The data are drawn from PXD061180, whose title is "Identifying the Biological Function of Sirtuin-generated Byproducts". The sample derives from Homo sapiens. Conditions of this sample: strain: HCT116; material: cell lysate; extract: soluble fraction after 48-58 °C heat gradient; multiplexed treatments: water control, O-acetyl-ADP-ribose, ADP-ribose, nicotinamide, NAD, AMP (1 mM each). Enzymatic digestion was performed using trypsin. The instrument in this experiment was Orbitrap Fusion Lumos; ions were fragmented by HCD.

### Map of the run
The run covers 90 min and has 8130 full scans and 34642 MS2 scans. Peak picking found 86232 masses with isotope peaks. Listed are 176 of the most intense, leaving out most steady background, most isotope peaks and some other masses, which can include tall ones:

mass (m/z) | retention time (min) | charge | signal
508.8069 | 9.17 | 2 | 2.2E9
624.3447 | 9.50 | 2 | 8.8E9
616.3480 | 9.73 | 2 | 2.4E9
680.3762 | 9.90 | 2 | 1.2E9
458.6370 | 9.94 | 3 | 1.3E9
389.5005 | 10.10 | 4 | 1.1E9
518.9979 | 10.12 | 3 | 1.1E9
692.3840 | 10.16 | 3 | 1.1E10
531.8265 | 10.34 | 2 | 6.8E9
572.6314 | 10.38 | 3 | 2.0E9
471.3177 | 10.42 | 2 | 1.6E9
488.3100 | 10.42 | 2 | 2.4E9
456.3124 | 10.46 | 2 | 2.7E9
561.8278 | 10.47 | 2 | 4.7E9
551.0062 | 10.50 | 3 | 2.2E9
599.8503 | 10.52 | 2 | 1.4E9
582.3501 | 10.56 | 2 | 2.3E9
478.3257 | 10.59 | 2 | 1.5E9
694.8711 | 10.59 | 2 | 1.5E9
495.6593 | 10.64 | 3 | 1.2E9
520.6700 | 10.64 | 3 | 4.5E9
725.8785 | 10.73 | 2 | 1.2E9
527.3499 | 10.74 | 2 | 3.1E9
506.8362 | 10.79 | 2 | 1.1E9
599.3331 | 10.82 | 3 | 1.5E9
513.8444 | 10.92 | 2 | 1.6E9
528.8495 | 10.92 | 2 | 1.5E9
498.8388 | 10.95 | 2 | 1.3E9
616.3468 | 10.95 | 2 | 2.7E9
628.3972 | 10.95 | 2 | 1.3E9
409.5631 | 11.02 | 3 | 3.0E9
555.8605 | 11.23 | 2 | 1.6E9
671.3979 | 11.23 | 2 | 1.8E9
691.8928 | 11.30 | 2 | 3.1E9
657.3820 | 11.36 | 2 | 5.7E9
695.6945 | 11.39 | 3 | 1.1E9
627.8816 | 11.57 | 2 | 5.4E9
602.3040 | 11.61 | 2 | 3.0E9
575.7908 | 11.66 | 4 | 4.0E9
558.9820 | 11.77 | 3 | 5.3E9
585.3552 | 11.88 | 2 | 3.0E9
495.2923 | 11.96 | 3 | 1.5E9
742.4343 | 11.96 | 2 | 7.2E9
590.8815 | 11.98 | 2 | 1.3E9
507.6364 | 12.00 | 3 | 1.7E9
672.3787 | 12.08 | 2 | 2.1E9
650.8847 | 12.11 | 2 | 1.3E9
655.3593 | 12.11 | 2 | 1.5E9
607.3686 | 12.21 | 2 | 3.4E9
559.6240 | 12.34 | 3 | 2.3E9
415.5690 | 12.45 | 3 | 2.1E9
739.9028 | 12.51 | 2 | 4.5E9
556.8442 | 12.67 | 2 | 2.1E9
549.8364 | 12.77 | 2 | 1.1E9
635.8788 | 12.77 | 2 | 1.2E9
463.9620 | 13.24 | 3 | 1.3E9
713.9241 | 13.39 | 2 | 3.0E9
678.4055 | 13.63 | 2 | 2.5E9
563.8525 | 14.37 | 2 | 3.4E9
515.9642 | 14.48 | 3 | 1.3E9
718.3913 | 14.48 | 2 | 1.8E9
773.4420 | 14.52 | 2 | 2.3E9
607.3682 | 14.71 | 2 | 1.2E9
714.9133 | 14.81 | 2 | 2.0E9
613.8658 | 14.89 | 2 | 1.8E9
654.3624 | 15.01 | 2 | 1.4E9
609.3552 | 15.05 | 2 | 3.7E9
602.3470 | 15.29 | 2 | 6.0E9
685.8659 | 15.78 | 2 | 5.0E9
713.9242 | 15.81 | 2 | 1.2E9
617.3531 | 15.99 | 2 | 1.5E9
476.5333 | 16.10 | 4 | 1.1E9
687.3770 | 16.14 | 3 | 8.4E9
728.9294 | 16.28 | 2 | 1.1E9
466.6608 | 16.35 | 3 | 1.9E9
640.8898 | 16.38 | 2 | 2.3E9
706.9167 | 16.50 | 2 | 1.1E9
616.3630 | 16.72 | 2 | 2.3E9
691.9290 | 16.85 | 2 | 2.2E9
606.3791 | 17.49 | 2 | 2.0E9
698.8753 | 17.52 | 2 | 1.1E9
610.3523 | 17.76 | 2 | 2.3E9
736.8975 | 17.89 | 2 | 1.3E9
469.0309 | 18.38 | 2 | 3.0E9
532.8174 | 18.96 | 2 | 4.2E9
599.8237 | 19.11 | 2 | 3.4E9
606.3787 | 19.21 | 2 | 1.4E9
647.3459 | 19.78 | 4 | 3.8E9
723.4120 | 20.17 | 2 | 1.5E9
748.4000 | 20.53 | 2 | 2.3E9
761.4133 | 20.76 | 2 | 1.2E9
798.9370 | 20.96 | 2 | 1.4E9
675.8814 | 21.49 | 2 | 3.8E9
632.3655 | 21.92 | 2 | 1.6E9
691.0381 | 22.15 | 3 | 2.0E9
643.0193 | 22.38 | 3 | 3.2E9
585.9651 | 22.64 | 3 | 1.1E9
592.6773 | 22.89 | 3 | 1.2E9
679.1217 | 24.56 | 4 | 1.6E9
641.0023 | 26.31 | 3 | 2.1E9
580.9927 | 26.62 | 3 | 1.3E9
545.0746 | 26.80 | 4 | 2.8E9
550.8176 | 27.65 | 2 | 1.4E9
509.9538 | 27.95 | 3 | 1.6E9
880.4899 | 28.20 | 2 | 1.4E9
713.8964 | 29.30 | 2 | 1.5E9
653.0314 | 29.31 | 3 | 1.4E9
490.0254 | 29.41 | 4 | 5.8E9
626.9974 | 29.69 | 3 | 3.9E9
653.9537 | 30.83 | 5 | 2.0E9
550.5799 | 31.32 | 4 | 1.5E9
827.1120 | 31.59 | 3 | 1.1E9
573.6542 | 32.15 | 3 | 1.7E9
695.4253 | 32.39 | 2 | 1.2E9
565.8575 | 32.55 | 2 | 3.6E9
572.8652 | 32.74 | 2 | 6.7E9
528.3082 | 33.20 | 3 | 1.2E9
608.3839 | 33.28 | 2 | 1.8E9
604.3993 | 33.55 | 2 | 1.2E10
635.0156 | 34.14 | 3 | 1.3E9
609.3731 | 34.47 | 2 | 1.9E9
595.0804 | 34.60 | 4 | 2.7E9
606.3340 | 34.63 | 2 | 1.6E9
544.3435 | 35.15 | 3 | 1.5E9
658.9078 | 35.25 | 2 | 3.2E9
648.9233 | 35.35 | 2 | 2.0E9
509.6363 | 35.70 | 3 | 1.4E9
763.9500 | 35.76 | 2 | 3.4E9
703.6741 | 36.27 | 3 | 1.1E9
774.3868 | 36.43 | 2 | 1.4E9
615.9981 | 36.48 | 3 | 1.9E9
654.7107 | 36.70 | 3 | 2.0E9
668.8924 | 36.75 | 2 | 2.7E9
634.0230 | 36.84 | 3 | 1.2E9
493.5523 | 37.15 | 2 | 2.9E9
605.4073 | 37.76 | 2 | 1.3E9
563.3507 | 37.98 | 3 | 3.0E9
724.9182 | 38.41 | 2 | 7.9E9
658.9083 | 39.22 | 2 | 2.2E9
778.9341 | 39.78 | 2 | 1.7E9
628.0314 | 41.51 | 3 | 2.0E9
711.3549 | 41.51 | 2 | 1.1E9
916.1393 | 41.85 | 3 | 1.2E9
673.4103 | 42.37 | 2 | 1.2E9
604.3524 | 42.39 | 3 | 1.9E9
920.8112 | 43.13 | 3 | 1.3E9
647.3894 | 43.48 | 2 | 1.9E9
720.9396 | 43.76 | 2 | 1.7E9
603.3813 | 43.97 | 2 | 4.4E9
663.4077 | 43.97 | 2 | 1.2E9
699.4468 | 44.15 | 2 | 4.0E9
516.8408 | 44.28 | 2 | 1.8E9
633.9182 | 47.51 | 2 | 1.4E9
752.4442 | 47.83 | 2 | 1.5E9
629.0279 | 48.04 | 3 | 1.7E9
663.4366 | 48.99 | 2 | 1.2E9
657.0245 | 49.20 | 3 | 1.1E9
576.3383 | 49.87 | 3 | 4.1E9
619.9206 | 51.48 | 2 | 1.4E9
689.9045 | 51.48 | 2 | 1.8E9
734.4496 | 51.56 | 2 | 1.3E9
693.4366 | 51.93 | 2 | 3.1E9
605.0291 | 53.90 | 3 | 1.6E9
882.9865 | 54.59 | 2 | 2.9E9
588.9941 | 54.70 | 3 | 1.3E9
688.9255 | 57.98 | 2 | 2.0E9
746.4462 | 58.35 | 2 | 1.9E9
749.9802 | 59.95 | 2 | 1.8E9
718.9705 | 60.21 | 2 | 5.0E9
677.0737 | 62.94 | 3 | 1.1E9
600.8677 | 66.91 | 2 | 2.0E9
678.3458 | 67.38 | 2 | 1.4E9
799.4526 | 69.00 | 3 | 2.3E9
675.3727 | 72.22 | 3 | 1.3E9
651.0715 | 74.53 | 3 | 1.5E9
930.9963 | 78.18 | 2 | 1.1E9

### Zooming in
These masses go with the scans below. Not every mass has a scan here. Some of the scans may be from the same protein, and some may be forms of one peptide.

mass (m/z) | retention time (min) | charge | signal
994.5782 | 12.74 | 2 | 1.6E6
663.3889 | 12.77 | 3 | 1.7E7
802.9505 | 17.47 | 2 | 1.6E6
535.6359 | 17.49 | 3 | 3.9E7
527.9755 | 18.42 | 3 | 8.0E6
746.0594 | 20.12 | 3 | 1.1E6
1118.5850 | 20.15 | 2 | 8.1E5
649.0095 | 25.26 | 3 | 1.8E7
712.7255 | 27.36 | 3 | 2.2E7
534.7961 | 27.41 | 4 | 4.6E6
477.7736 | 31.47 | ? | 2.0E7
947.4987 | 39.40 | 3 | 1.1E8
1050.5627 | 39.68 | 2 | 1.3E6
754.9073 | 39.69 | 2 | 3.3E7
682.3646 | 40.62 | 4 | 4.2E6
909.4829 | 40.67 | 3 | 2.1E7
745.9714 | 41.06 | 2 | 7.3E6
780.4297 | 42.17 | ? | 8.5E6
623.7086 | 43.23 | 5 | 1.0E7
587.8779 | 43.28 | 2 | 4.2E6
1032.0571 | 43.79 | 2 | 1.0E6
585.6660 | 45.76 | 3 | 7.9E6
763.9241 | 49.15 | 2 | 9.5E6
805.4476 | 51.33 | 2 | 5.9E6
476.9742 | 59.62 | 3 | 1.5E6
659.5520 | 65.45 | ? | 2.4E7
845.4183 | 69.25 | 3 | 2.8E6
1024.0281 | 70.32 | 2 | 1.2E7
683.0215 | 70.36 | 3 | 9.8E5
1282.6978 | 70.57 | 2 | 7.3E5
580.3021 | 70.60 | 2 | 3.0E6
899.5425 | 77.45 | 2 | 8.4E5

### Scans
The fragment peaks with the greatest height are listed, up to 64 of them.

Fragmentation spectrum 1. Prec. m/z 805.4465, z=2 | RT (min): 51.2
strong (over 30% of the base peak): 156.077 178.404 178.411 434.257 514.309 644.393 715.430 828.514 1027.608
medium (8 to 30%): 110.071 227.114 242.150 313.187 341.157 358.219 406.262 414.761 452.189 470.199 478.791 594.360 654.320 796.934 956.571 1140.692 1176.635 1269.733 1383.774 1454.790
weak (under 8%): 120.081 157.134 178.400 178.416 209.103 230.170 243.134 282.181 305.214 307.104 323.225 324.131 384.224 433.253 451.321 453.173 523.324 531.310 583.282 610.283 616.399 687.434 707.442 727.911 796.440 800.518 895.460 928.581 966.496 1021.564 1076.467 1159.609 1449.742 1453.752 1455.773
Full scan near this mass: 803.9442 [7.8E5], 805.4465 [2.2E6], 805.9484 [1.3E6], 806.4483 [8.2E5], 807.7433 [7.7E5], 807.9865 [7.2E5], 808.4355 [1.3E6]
Identified fragments:
156.077: y1 +H
227.114: y2 +A
341.157: y3 +N
470.199: y4 +E
583.282: y5 +I
654.320: y6 +A
895.460: y8 +LQ
966.496: y9 +A
1176.635: y11 +PI
434.257: b1 +(tmtpro)-E
531.310: b2 +P
644.393: b3 +I
715.430: b4 +A
828.514: b5 +L
956.571: b6 +Q
1027.608: b7 +A
1140.692: b8 +I
1269.733: b9 +E
1383.774: b10 +N
209.103: y2-H2O
324.131: y3-NH3
452.189: y4-H2O
453.173: y4-NH3
1159.609: y11-NH3
406.262: a1
616.399: a3
687.434: a4
800.518: a5
928.581: a6
796.440: precursor-H2O^2
796.934: precursor-NH3^2
242.150: LQ internal
243.134: IE internal
282.181: PIA internal
313.187: ALQ internal
384.224: ALQA internal
523.324: PIALQ internal
594.360: PIALQA internal
110.071: imm. H
305.214: cleaved tag
Rank 1: (tmtpro)-EPIALQAIENAH (0.99)

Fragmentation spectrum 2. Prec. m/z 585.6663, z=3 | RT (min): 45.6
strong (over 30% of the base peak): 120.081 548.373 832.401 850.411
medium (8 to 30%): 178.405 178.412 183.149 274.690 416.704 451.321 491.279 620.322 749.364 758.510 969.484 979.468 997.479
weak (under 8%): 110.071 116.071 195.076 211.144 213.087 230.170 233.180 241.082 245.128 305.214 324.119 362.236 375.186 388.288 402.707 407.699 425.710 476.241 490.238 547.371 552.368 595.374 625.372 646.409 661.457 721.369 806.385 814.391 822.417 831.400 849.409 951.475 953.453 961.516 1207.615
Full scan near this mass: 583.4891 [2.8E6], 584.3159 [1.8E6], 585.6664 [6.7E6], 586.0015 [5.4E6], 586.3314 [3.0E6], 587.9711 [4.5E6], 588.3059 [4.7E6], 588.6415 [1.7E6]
Identified fragments:
451.321: y1 +K(tmtpro)
548.373: y2 +P
274.690: y2^2
661.457: y3 +I
758.510: y4 +P
362.236: b1 +(tmtpro)-G
491.279: b2 +E
620.322: b3 +E
749.364: b4 +E
850.411: b5 +T
997.479: b6 +F
1207.615: b8 +PI
832.401: b5-H2O
979.468: b6-H2O
721.369: a4
822.417: a5
969.484: a6
183.149: PI-CO internal
211.144: PI internal
245.128: FP internal
120.081: imm. F
305.214: cleaved tag
Rank 1: (tmtpro)-GEEETFPIPK(tmtpro) (0.99)

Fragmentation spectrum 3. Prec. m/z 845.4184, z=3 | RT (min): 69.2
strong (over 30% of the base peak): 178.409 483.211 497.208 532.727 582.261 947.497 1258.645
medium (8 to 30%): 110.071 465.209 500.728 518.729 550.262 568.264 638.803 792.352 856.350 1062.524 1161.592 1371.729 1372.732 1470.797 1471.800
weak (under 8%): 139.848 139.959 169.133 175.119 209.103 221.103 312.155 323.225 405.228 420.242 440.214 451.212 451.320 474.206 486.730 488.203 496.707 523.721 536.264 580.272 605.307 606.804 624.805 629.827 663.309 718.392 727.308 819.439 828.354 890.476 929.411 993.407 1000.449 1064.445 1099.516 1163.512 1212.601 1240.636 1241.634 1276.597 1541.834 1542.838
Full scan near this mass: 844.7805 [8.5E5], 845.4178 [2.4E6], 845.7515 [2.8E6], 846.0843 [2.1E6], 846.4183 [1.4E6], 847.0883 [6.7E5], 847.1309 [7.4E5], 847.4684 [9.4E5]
Identified fragments:
175.119: y1 +R
405.228: y3 +VM
605.307: y5 +AE
718.392: y6 +L
819.439: y7 +T
890.476: y8 +A
947.497: y9 +G
1062.524: y10 +D
1161.592: y11 +V
1258.645: y12 +P
629.827: y12^2
1371.729: y13 +L
1470.797: y14 +V
1541.834: y15 +A
420.242: b1 +(tmtpro)-D
580.272: b2 +C(cam)
727.308: b3 +M(ox)
856.350: b4 +E
993.407: b5 +H
497.208: b5^2
1064.445: b6 +A
532.727: b6^2
1163.512: b7 +V
582.261: b7^2
1276.597: b8 +L
638.803: b8^2
1240.636: y12-H2O
663.309: b3-CH4SO
792.352: b4-CH4SO
929.411: b5-CH4SO
488.203: b5-H2O^2
1000.449: b6-CH4SO
523.721: b6-H2O^2
1099.516: b7-CH4SO
1212.601: b8-CH4SO
828.354: a4
209.103: HA internal
312.155: PVD internal
440.214: PVDGA internal
110.071: imm. H
1241.634: y12-H2O M+1
1372.732: y13 M+1
1471.800: y14 M+1
1542.838: y15 M+1
Rank 1: (tmtpro)-DC(cam)M(ox)EHAVLPVDGATLAEVMR (0.99)

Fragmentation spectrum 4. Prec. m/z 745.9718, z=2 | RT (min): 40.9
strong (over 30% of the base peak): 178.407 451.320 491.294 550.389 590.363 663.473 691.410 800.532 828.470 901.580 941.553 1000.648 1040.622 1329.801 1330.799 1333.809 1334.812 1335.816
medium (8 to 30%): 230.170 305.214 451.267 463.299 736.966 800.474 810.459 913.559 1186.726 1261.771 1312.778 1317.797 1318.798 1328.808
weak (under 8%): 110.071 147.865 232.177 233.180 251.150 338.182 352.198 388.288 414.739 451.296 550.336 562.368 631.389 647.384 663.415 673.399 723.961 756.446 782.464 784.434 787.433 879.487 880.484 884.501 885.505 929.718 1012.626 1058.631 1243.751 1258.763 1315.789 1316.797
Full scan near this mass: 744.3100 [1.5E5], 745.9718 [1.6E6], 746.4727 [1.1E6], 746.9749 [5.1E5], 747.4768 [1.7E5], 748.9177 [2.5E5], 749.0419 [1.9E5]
Identified fragments:
451.320: y1 +K(tmtpro)
550.389: y2 +V
663.473: y3 +L
800.532: y4 +H
901.580: y5 +T
451.296: y5^2
1000.648: y6 +V
491.294: b1 +(tmtpro)-W
590.363: b2 +V
691.410: b3 +T
828.470: b4 +H
414.739: b4^2
941.553: b5 +L
1040.622: b6 +V
673.399: b3-H2O
810.459: b4-H2O
463.299: a1
562.368: a2
663.415: a3
800.474: a4
913.559: a5
1012.626: a6
736.966: precursor-H2O^2
251.150: HL internal
338.182: VTH internal
352.198: THL internal
451.267: VTHL internal
110.071: imm. H
305.214: cleaved tag
Rank 1: (tmtpro)-WVTHLVK(tmtpro) (0.98)

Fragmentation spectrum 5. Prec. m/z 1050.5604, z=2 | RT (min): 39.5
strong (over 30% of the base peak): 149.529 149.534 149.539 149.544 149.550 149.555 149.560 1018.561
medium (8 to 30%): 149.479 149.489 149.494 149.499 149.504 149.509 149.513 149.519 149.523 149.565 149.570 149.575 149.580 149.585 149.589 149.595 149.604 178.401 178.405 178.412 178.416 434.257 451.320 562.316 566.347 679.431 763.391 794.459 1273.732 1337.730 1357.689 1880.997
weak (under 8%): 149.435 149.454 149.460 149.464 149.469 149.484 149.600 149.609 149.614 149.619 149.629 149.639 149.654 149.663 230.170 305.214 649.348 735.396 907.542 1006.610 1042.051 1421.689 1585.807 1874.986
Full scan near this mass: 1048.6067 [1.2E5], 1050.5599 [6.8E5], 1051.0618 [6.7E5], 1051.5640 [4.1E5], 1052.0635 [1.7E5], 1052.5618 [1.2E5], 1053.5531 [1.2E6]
Identified fragments:
451.320: y1 +K(tmtpro)
566.347: y2 +D
679.431: y3 +I
794.459: y4 +D
907.542: y5 +L
1006.610: y6 +V
1337.730: y9 +PSM(ox)
434.257: b1 +(tmtpro)-E
562.316: b2 +Q
649.348: b3 +S
763.391: b4 +N
1421.689: b10
1273.732: y9-CH4SO
1357.689: b10-CH4SO
1585.807: b12-CH4SO
735.396: a4
1018.561: precursor-CH4SO^2
1042.051: precursor-NH3^2
305.214: cleaved tag
Rank 1: (tmtpro)-EQSNPSM(ox)VLDIDK(tmtpro) (0.90)

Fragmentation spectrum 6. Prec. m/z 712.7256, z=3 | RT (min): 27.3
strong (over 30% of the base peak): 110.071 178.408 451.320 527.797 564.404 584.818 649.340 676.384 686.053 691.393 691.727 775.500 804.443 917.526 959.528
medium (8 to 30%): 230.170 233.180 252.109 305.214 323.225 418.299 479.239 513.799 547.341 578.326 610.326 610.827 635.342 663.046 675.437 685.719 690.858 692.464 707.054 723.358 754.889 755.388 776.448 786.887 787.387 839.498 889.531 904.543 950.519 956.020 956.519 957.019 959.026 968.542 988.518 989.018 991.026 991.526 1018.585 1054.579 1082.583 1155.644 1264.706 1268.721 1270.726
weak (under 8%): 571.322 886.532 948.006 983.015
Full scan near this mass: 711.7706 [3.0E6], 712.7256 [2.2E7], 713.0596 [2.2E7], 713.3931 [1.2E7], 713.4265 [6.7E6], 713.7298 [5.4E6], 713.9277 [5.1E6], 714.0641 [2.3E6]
Identified fragments:
451.320: y1 +K(tmtpro)
564.404: y2 +L
692.464: y3 +Q
839.498: y4 +M(ox)
968.542: y5 +E
1082.583: y6 +N
610.326: y7^2 +H
418.299: b1 +(tmtpro)-L
547.341: b2 +E
676.384: b3 +E
804.443: b4 +Q
917.526: b5 +L
1054.579: b6 +H
527.797: b6^2
584.818: b7^2 +N
649.340: b8^2 +E
786.887: b10^2 +M(ox)Q
675.437: y3-NH3
775.500: y4-CH4SO
904.543: y5-CH4SO
1018.585: y6-CH4SO
1155.644: y7-CH4SO
578.326: y7-CH4SO^2
1268.721: y8-CH4SO
776.448: a4
889.531: a5
691.393: precursor-CH4SO^3
707.054: precursor-NH3^3
252.109: HN internal
110.071: imm. H
305.214: cleaved tag
610.827: y7^2 M+1
691.727: precursor-CH4SO^3 M+1
787.387: b10^2 M+1
Rank 1: (tmtpro)-LEEQLHNEM(ox)QLK(tmtpro) (0.99)

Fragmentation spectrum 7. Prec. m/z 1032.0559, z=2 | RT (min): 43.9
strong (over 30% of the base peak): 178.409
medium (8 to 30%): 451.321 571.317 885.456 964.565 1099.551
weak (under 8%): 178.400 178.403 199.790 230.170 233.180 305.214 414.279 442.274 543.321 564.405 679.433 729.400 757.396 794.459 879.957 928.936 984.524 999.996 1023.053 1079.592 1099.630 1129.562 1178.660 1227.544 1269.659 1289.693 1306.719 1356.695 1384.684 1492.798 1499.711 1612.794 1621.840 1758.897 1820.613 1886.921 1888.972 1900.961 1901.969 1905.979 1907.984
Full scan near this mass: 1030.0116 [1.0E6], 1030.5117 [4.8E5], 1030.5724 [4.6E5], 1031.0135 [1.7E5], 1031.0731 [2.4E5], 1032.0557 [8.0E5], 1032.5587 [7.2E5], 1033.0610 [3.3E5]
Identified fragments:
451.321: y1 +K(tmtpro)
564.405: y2 +I
679.433: y3 +D
794.459: y4 +D
964.565: y6 +GL
1079.592: y7 +N(deam)
1178.660: y8 +V
1306.719: y9 +Q
1492.798: y10 +W
1621.840: y11 +E
442.274: b1 +(tmtpro)-H
571.317: b2 +E
757.396: b3 +W
885.456: b4 +Q
984.524: b5 +V
1099.551: b6 +N(deam)
1269.659: b8 +GL
1384.684: b9 +D
1499.711: b10 +D
1612.794: b11 +I
1289.693: y9-NH3
414.279: a1
543.321: a2
729.400: a3
1356.695: a9
1023.053: precursor-H2O^2
305.214: cleaved tag
Rank 1: (tmtpro)-HEWQVN(deam)GLDDIK(tmtpro) (0.99)

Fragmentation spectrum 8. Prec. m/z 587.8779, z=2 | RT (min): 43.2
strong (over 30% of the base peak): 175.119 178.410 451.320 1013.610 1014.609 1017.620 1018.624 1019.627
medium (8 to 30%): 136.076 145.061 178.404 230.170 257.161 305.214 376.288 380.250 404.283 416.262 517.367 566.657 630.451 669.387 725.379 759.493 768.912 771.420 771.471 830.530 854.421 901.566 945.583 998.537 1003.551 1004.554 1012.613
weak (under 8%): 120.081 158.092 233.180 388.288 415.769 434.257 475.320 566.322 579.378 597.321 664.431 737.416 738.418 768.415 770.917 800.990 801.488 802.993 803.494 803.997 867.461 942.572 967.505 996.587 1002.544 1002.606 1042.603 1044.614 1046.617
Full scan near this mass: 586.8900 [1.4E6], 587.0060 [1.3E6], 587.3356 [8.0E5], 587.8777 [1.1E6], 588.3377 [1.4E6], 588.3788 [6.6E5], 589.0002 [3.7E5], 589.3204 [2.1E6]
Identified fragments:
175.119: y1 +R
416.262: y4 +AAV
771.471: y7 +LLE
404.283: b1 +(tmtpro)-V
517.367: b2 +L
630.451: b3 +L
759.493: b4 +E
830.530: b5 +A
901.566: b6 +A
158.092: y1-NH3
257.161: y2-NH3
376.288: a1
305.214: cleaved tag
Rank 1: (tmtpro)-VLLEAAVR (0.99)
Likely also present: (tmtpro)-EYQELMNVK(tmtpro), charge 3, m/z 588.00; its peaks: y1 451.320, b2 597.321, y3 664.431, b3 725.379, b4 854.421, b5 967.505

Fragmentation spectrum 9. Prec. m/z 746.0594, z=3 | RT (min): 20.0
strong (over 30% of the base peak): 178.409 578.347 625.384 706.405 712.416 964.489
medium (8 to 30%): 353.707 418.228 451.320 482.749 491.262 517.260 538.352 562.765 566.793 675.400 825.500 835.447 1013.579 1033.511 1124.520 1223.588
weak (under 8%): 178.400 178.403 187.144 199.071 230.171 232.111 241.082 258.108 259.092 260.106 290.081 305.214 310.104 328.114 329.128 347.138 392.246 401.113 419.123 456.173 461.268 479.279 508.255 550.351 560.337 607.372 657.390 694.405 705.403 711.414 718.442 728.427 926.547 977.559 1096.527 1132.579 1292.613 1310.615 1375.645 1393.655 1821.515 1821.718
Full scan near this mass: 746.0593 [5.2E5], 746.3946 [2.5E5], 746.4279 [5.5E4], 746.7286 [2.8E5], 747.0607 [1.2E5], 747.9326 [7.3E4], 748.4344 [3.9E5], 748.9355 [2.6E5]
Identified fragments:
451.320: y1 +K(tmtpro)
538.352: y2 +S
625.384: y3 +S
712.416: y4 +S
825.500: y5 +I
926.547: y6 +T
1013.579: y7 +S
392.246: b1 +(tmtpro)-S
479.279: b2 +S
578.347: b3 +V
706.405: b4 +Q
835.447: b5 +E
964.489: b6 +E
1124.520: b7 +C(cam)
1223.588: b8 +V
1310.615: b9 +S
607.372: y3-H2O
694.405: y4-H2O
461.268: b2-H2O
560.337: b3-H2O
1292.613: b9-H2O
1393.655: b10-H2O
550.351: a3
1096.527: a7
232.111: C(cam)V-CO internal
241.082: EE-H2O internal
258.108: QE internal
259.092: EE internal
260.106: C(cam)V internal
290.081: EC(cam) internal
329.128: C(cam)VS-H2O internal
347.138: C(cam)VS internal
401.113: EEC(cam)-H2O internal
419.123: EEC(cam) internal
305.214: cleaved tag
Rank 1: (tmtpro)-SSVQEEC(cam)VSTISSSK(tmtpro) (0.99)

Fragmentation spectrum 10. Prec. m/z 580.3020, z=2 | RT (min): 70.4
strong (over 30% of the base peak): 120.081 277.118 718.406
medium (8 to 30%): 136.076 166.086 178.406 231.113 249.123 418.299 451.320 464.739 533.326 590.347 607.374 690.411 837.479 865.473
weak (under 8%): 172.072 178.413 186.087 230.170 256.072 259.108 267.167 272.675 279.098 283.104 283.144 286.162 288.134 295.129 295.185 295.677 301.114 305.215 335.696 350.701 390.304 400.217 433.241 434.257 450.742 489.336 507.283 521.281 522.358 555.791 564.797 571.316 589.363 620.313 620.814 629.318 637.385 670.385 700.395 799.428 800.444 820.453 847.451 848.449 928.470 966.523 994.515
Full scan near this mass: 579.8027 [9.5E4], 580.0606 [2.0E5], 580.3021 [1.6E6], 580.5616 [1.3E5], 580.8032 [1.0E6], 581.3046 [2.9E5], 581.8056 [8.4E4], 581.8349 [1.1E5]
Identified fragments:
166.086: y1 +F
295.129: y2 +E
418.299: b1 +(tmtpro)-L
533.326: b2 +D
590.347: b3 +G
718.406: b4 +Q
865.473: b5 +F
994.515: b6 +E
277.118: y2-H2O
700.395: b4-H2O
848.449: b5-NH3
390.304: a1
690.411: a4
837.479: a5
966.523: a6
186.087: GQ internal
301.114: DGQ internal
120.081: imm. F
305.215: cleaved tag
Rank 1: (tmtpro)-LDGQFEF (0.99)

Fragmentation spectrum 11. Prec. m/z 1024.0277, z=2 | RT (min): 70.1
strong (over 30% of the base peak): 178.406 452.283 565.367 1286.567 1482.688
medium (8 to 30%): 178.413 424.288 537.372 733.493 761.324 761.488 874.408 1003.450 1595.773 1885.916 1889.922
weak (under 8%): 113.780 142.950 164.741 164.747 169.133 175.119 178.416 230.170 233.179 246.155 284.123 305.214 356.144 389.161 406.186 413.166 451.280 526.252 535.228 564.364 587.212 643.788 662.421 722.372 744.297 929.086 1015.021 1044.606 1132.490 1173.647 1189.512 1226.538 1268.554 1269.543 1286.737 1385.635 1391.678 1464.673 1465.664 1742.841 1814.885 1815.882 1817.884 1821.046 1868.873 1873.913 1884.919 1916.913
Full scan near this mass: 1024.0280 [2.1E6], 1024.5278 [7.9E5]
Identified fragments:
175.119: y1 +R
246.155: y2 +A
406.186: y3 +C(cam)
535.228: y4 +E
761.324: y6 +PE
874.408: y7 +L
1003.450: y8 +E
1132.490: y9 +E
1189.512: y10 +G
1286.567: y11 +P
643.788: y11^2
1385.635: y12 +V
1482.688: y13 +P
1595.773: y14 +L
452.283: b1 +(tmtpro)-F
565.367: b2 +L
662.421: b3 +P
761.488: b4 +V
1044.606: b7 +PGE
1173.647: b8 +E
1286.737: b9 +L
389.161: y3-NH3
744.297: y6-NH3
1268.554: y11-H2O
1269.543: y11-NH3
1464.673: y13-H2O
1465.664: y13-NH3
424.288: a1
537.372: a2
733.493: a4
1015.021: precursor-H2O^2
284.123: PGE internal
356.144: PEE internal
413.166: PGEE internal
526.252: PGEEL internal
587.212: PEEC(cam)A internal
305.214: cleaved tag
Rank 1: (tmtpro)-FLPVPGEELPEEC(cam)AR (0.99)

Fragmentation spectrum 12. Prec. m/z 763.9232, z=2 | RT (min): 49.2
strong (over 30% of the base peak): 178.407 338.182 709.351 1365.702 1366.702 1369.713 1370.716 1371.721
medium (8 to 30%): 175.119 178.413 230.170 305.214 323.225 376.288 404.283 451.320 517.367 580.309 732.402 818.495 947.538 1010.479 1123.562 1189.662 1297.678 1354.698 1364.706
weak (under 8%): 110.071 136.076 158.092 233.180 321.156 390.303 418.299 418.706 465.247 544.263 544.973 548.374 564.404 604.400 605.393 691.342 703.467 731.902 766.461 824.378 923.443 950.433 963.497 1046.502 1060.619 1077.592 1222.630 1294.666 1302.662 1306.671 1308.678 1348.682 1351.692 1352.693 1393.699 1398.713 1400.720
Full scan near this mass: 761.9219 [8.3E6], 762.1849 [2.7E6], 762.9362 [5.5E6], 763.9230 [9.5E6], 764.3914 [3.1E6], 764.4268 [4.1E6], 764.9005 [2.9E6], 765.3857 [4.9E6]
Identified fragments:
175.119: y1 +R
338.182: y2 +Y
580.309: y4 +LE
709.351: y5 +E
824.378: y6 +D
923.443: y7 +V
1010.479: y8 +S
1123.562: y9 +I
404.283: b1 +(tmtpro)-V
517.367: b2 +I
604.400: b3 +S
703.467: b4 +V
818.495: b5 +D
947.538: b6 +E
1060.619: b7 +L
1189.662: b8 +E
158.092: y1-NH3
321.156: y2-NH3
691.342: y5-H2O
376.288: a1
136.076: imm. Y
305.214: cleaved tag
Rank 1: (tmtpro)-VISVDELEYR (0.99)

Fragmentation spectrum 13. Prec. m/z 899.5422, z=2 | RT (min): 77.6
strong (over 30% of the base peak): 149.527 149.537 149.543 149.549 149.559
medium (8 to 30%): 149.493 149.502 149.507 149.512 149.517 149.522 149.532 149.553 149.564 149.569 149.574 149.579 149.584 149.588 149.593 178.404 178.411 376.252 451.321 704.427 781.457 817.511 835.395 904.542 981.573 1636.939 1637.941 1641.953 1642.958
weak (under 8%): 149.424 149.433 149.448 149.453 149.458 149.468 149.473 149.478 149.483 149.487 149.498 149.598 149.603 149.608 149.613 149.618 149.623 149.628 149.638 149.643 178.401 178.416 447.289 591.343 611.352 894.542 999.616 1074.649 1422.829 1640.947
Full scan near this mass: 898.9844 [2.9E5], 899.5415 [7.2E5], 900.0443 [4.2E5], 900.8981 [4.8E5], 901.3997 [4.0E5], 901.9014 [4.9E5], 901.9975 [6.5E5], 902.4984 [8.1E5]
Identified fragments:
451.321: y1 +K(tmtpro)
611.352: y2 +C(cam)
781.457: y4 +GL
894.542: y5 +I
981.573: y6 +S
1422.829: y11
376.252: b1 +(tmtpro)-A
447.289: b2 +A
591.343: b4 +SG
704.427: b5 +L
817.511: b6 +L
904.542: b7 +S
1074.649: b9 +IG
999.616: b8-H2O
Rank 1: (tmtpro)-AASGLLSIGLC(cam)K(tmtpro) (0.90)

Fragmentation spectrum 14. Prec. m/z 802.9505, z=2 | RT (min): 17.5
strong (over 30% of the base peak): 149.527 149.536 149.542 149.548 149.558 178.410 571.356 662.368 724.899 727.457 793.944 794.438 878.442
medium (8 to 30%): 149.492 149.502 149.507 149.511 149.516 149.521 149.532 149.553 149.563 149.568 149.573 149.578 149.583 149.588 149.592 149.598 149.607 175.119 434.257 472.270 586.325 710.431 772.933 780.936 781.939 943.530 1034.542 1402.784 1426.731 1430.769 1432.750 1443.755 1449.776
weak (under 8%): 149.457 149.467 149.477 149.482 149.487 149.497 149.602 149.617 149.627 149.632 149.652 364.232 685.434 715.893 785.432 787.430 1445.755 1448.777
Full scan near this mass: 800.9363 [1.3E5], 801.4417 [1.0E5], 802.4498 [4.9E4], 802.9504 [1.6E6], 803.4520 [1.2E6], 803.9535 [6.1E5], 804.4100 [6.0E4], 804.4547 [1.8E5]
Identified fragments:
175.119: y1 +R
571.356: y5
727.457: y6 +R
364.232: y6^2
943.530: y8 +TD
472.270: y8^2
586.325: y10^2 +LD
434.257: b1 +(tmtpro)-E
662.368: b3 +LD
878.442: b5 +TD
1034.542: b6 +R
1430.769: b10
715.893: b10^2
710.431: y6-NH3
1402.784: a10
793.944: precursor-H2O^2
794.438: precursor-NH3^2
Rank 1: (tmtpro)-ELDTDRPSLVR (0.99)

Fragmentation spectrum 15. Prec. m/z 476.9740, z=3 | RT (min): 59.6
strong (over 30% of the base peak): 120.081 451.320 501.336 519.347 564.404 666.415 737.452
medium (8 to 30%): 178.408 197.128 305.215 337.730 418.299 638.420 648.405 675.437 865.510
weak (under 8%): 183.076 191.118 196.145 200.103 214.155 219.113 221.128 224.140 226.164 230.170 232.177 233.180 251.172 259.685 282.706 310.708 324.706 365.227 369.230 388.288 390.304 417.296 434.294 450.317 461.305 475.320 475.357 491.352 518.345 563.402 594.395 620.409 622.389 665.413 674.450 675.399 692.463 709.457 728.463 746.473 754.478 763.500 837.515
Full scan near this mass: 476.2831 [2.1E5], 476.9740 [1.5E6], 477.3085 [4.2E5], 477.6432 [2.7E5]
Identified fragments:
451.320: y1 +K(tmtpro)
226.164: y1^2
564.404: y2 +L
282.706: y2^2
692.463: y3 +Q
763.500: y4 +A
418.299: b1 +(tmtpro)-L
519.347: b2 +T
666.415: b3 +F
737.452: b4 +A
865.510: b5 +Q
434.294: y1-NH3
674.450: y3-H2O
675.437: y3-NH3
746.473: y4-NH3
501.336: b2-H2O
648.405: b3-H2O
390.304: a1
491.352: a2
638.420: a3
709.457: a4
837.515: a5
191.118: FA-CO internal
200.103: AQ internal
219.113: FA internal
120.081: imm. F
305.215: cleaved tag
Rank 1: (tmtpro)-LTFAQLK(tmtpro) (0.99)

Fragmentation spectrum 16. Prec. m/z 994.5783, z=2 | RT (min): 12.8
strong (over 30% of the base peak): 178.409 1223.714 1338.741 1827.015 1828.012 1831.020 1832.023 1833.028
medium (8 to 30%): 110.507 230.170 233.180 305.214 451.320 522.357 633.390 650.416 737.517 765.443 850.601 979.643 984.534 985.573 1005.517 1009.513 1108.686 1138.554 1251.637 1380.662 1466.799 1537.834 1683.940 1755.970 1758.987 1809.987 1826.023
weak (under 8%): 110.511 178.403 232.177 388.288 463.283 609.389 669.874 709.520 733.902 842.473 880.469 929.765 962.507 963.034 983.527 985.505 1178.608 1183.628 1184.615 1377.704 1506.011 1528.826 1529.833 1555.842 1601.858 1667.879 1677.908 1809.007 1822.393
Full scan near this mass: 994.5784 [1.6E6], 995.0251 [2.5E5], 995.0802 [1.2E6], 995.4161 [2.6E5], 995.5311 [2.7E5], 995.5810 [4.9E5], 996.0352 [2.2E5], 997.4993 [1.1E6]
Identified fragments:
451.320: y1 +K(tmtpro)
522.357: y2 +A
650.416: y3 +Q
765.443: y4 +D
880.469: y5 +D
1009.513: y6 +E
1138.554: y7 +E
1251.637: y8 +L
737.517: b1 +(tmtpro)-K(tmtpro)
850.601: b2 +L
979.643: b3 +E
1108.686: b4 +E
1223.714: b5 +D
1338.741: b6 +D
669.874: b6^2
1466.799: b7 +Q
733.902: b7^2
1537.834: b8 +A
633.390: y3-NH3
709.520: a1
985.573: precursor-H2O^2
305.214: cleaved tag
Rank 1: (tmtpro)-K(tmtpro)LEEDDQAK(tmtpro) (0.99)

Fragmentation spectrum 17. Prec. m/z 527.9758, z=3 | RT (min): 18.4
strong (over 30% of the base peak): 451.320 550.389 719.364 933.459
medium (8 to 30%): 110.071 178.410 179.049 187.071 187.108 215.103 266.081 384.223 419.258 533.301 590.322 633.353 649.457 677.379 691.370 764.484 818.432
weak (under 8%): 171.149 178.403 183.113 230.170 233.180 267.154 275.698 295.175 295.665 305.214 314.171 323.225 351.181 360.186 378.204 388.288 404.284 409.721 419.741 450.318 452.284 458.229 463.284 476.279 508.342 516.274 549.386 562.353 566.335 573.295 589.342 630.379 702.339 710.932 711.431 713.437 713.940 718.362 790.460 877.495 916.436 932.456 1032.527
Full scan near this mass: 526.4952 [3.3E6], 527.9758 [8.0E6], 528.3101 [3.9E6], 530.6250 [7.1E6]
Identified fragments:
451.320: y1 +K(tmtpro)
550.389: y2 +V
275.698: y2^2
649.457: y3 +V
764.484: y4 +D
419.258: b1 +(tmtpro)-N
476.279: b2 +G
533.301: b3 +G
590.322: b4 +G
719.364: b5 +E
818.432: b6 +V
933.459: b7 +D
1032.527: b8 +V
516.274: b3-NH3
573.295: b4-NH3
702.339: b5-NH3
916.436: b7-NH3
691.370: a5
187.071: GE internal
187.108: VD-CO internal
215.103: VD internal
314.171: VDV internal
305.214: cleaved tag
Rank 1: (tmtpro)-NGGGEVDVVK(tmtpro) (0.99)

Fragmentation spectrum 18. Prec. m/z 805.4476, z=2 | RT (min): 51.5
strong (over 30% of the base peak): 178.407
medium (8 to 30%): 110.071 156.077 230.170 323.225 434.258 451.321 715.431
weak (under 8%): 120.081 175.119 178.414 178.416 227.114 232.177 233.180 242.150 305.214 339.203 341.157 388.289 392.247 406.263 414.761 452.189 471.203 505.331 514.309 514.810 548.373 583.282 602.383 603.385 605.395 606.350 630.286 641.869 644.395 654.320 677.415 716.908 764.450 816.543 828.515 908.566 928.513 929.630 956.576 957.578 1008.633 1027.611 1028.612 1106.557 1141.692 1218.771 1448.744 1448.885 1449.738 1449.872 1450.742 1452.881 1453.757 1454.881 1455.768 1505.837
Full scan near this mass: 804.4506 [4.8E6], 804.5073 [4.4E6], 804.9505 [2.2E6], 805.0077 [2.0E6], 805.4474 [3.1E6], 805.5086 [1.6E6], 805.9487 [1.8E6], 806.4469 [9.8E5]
Same precursor as scan 1 and at about the same time. Recurring here: scan 1's b5, b6, b7, y1, y2, y3, y5 and y6.
Identified fragments:
156.077: y1 +H
227.114: y2 +A
341.157: y3 +N
583.282: y5 +IE
654.320: y6 +A
434.258: b1 +(tmtpro)-E
644.395: b3 +PI
715.431: b4 +A
828.515: b5 +L
956.576: b6 +Q
1027.611: b7 +A
452.189: y4-H2O
406.263: a1
110.071: imm. H
305.214: cleaved tag
1028.612: b7 M+1
Rank 1: (tmtpro)-EPIALQAIENAH (0.99)

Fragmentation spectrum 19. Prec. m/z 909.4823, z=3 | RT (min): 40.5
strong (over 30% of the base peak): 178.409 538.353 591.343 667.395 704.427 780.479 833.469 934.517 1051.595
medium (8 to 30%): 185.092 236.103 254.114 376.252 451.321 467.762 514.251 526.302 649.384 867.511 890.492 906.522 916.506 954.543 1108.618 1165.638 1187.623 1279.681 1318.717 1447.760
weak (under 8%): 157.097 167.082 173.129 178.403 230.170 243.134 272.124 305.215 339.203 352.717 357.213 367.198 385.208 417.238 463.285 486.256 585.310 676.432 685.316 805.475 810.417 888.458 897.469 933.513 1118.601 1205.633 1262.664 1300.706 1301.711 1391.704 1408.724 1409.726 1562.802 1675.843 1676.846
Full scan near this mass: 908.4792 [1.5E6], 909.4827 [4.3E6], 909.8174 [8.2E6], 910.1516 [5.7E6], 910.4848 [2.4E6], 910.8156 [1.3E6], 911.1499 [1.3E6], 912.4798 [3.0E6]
Identified fragments:
451.321: y1 +K(tmtpro)
538.353: y2 +S
667.395: y3 +E
780.479: y4 +L
867.511: y5 +S
954.543: y6 +S
1051.595: y7 +P
526.302: y7^2
1108.618: y8 +G
1165.638: y9 +G
1279.681: y10 +N
1408.724: y11 +E
376.252: b1 +(tmtpro)-A
463.285: b2 +S
591.343: b3 +Q
704.427: b4 +L
833.469: b5 +E
934.517: b6 +T
1118.601: b8 +PS
1205.633: b9 +S
1318.717: b10 +L
1447.760: b11 +E
1675.843: b14 +NGG
649.384: y3-H2O
1262.664: y10-NH3
1391.704: y11-NH3
888.458: y15-NH3^2
916.506: b6-H2O
1187.623: b9-H2O
1300.706: b10-H2O
676.432: a4
805.475: a5
906.522: a6
157.097: PS-CO internal
167.082: PS-H2O internal
185.092: PS internal
243.134: LE internal
254.114: PSS-H2O internal
272.124: PSS internal
385.208: PSSL internal
514.251: PSSLE internal
305.215: cleaved tag
1301.711: b10-H2O M+1
1409.726: y11 M+1
1676.846: b14 M+1
Rank 1: (tmtpro)-ASQLETPSSLENGGPSSLESK(tmtpro) (0.99)

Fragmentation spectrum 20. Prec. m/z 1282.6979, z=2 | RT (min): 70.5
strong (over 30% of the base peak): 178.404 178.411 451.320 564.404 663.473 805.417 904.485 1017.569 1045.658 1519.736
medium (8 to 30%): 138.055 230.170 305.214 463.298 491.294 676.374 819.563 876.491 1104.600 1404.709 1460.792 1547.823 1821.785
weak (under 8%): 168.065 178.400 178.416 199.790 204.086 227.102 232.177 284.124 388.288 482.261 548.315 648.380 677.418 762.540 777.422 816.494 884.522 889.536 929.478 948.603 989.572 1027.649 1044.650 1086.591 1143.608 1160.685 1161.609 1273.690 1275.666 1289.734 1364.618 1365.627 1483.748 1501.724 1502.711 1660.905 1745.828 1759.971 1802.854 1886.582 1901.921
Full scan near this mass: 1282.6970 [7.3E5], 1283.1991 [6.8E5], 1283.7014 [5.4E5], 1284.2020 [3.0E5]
Identified fragments:
451.320: y1 +K(tmtpro)
564.404: y2 +L
663.473: y3 +V
762.540: y4 +V
819.563: y5 +G
948.603: y6 +E
1045.658: y7 +P
1160.685: y8 +D
1289.734: y9 +E
1460.792: y11 +GN
1547.823: y12 +S
1660.905: y13 +I
1759.971: y14 +V
491.294: b1 +(tmtpro)-W
548.315: b2 +G
676.374: b3 +Q
805.417: b4 +E
904.485: b5 +V
1017.569: b6 +I
1104.600: b7 +S
1275.666: b9 +GN
1404.709: b10 +E
1519.736: b11 +D
1745.828: b13 +PE
1802.854: b14 +G
1901.921: b15 +V
1027.649: y7-H2O
1086.591: b7-H2O
1143.608: b8-H2O
1501.724: b11-H2O
1502.711: b11-NH3
463.298: a1
648.380: a3
777.422: a4
876.491: a5
989.572: a6
1273.690: precursor-H2O^2
227.102: PE internal
284.124: PEG internal
482.261: PEGVV internal
305.214: cleaved tag
Rank 1: (tmtpro)-WGQEVISGNEDPEGVVLK(tmtpro) (0.99)

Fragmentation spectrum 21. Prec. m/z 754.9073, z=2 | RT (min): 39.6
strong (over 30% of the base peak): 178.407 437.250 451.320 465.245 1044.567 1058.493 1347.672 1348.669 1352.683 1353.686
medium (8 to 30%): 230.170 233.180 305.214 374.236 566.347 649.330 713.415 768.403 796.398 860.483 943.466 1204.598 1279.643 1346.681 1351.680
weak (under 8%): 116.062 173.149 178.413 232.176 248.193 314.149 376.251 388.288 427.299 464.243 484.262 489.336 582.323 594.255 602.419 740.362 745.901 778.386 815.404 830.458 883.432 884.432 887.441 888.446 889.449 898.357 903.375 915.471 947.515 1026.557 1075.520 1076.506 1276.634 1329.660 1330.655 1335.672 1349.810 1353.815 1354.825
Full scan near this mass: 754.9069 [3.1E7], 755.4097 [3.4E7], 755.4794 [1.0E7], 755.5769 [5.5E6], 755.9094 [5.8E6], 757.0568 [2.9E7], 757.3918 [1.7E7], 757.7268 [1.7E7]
Identified fragments:
451.320: y1 +K(tmtpro)
566.347: y2 +D
713.415: y3 +F
860.483: y4 +F
947.515: y5 +S
1044.567: y6 +P
465.245: b1 +(tmtpro)-C(cam)
649.330: b3 +PS
796.398: b4 +F
943.466: b5 +F
1058.493: b6 +D
1026.557: y6-H2O
778.386: b4-H2O
437.250: a1
768.403: a4
915.471: a5
745.901: precursor-H2O^2
594.255: PSFFD internal
305.214: cleaved tag
Rank 1: (tmtpro)-C(cam)PSFFDK(tmtpro) (0.99)

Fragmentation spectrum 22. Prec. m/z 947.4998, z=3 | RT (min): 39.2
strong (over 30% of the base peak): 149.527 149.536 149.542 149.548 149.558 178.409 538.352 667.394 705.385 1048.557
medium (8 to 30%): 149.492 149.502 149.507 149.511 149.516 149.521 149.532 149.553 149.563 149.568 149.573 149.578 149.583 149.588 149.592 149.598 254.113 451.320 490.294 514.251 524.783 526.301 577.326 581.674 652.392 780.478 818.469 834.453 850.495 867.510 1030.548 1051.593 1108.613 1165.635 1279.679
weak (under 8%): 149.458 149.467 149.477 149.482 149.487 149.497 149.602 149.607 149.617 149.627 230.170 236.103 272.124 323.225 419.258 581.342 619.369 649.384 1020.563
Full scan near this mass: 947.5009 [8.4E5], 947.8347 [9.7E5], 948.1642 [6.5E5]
Relative to scan 19, this peptide measures about 114.05 Da heavier. Shared peaks include scan 19's y3, y4, y5, y7, y7^2, y8, y9 and y10. Shifted by that mass: scan 19's b1 to 490.294 (b2 here), b2 to 577.326 (b3 here), b3 to 705.385 (b4 here), b4 to 818.469 (b5 here), b6 to 1048.557 (b7 here).
Identified fragments:
451.320: y1 +K(tmtpro)
538.352: y2 +S
667.394: y3 +E
780.478: y4 +L
867.510: y5 +S
1051.593: y7 +PS
526.301: y7^2
1108.613: y8 +G
1165.635: y9 +G
1279.679: y10 +N
419.258: b1 +(tmtpro)-N
490.294: b2 +A
577.326: b3 +S
705.385: b4 +Q
818.469: b5 +L
1048.557: b7 +ET
649.384: y3-H2O
1030.548: b7-H2O
1020.563: a7
254.113: PSS-H2O internal
272.124: PSS internal
514.251: PSSLE internal
Rank 1: (tmtpro)-NASQLETPSSLENGGPSSLESK(tmtpro) (0.99)

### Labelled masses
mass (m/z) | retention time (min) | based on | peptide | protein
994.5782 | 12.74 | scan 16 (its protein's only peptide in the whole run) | (tmtpro)-K(tmtpro)LEEDDQAK(tmtpro) | YEATS4 (rests on one peptide)
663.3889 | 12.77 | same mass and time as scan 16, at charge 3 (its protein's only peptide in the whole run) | (tmtpro)-K(tmtpro)LEEDDQAK(tmtpro) | YEATS4 (rests on one peptide)
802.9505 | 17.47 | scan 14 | (tmtpro)-ELDTDRPSLVR | EIF4ENIF1
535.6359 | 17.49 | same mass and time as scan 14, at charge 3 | (tmtpro)-ELDTDRPSLVR | EIF4ENIF1
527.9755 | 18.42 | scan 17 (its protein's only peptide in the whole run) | (tmtpro)-NGGGEVDVVK(tmtpro) | NMI (rests on one peptide)
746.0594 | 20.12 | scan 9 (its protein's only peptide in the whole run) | (tmtpro)-SSVQEEC(cam)VSTISSSK(tmtpro) | TRMT10C (rests on one peptide)
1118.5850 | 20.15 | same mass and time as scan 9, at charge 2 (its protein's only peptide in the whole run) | (tmtpro)-SSVQEEC(cam)VSTISSSK(tmtpro) | TRMT10C (rests on one peptide)
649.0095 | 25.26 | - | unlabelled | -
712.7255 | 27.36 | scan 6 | (tmtpro)-LEEQLHNEM(ox)QLK(tmtpro) | ROCK1
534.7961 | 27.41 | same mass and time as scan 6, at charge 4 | (tmtpro)-LEEQLHNEM(ox)QLK(tmtpro) | ROCK1
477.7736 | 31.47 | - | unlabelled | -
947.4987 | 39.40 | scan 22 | (tmtpro)-NASQLETPSSLENGGPSSLESK(tmtpro) | CLUH
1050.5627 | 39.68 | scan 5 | (tmtpro)-EQSNPSM(ox)VLDIDK(tmtpro) | ROCK1
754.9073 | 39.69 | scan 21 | (tmtpro)-C(cam)PSFFDK(tmtpro) | IREB2
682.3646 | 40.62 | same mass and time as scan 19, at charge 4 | (tmtpro)-ASQLETPSSLENGGPSSLESK(tmtpro) | CLUH
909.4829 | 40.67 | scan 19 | (tmtpro)-ASQLETPSSLENGGPSSLESK(tmtpro) | CLUH
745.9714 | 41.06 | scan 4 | (tmtpro)-WVTHLVK(tmtpro) | ROCK1
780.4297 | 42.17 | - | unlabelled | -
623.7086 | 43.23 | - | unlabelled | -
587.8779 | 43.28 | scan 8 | (tmtpro)-VLLEAAVR | IREB2
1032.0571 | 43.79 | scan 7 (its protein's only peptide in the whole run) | (tmtpro)-HEWQVN(deam)GLDDIK(tmtpro) | CFL2 (rests on one peptide)
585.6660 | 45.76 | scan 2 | (tmtpro)-GEEETFPIPK(tmtpro) | ROCK1
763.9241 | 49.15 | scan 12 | (tmtpro)-VISVDELEYR | EIF4ENIF1
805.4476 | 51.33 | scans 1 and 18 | (tmtpro)-EPIALQAIENAH | IREB2
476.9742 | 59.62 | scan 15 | (tmtpro)-LTFAQLK(tmtpro) | ACSF2
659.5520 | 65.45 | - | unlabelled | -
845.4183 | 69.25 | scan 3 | (tmtpro)-DC(cam)M(ox)EHAVLPVDGATLAEVMR | CLUH
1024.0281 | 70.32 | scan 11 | (tmtpro)-FLPVPGEELPEEC(cam)AR | CLUH
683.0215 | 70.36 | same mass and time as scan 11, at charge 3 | (tmtpro)-FLPVPGEELPEEC(cam)AR | CLUH
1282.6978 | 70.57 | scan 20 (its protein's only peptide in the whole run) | (tmtpro)-WGQEVISGNEDPEGVVLK(tmtpro) | DDR1 (rests on one peptide)
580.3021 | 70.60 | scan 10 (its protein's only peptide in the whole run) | (tmtpro)-LDGQFEF | GSDME (rests on one peptide)
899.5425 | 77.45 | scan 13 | (tmtpro)-AASGLLSIGLC(cam)K(tmtpro) | ACSF2

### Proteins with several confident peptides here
- Scans 1, 8, 18 and 21: 3 peptides of Iron-responsive element-binding protein 2 (IREB2, P48200). These scans cover residues 44-51, 720-726 and 730-741 of its 963 residues.
- Scans 2, 4, 5 and 6: 4 peptides of Rho-associated protein kinase 1 (ROCK1, Q13464). These scans cover residues 376-385, 435-446, 1160-1172 and 1308-1314 of its 1354 residues.
- Scans 3, 11, 19 and 22: 4 peptides of Clustered mitochondria protein homolog (CLUH, O75153). These scans cover residues 576-590, 632-653 and 761-780 of its 1309 residues.
- Scans 12 and 14: 2 peptides of Eukaryotic translation initiation factor 4E transporter (EIF4ENIF1, Q9NRA8). These scans cover residues 86-96 and 975-984 of its 985 residues.
- Scans 13 and 15: 2 peptides of Medium-chain acyl-CoA ligase ACSF2, mitochondrial (ACSF2, Q96CM8). These scans cover residues 100-106 and 112-123 of its 615 residues.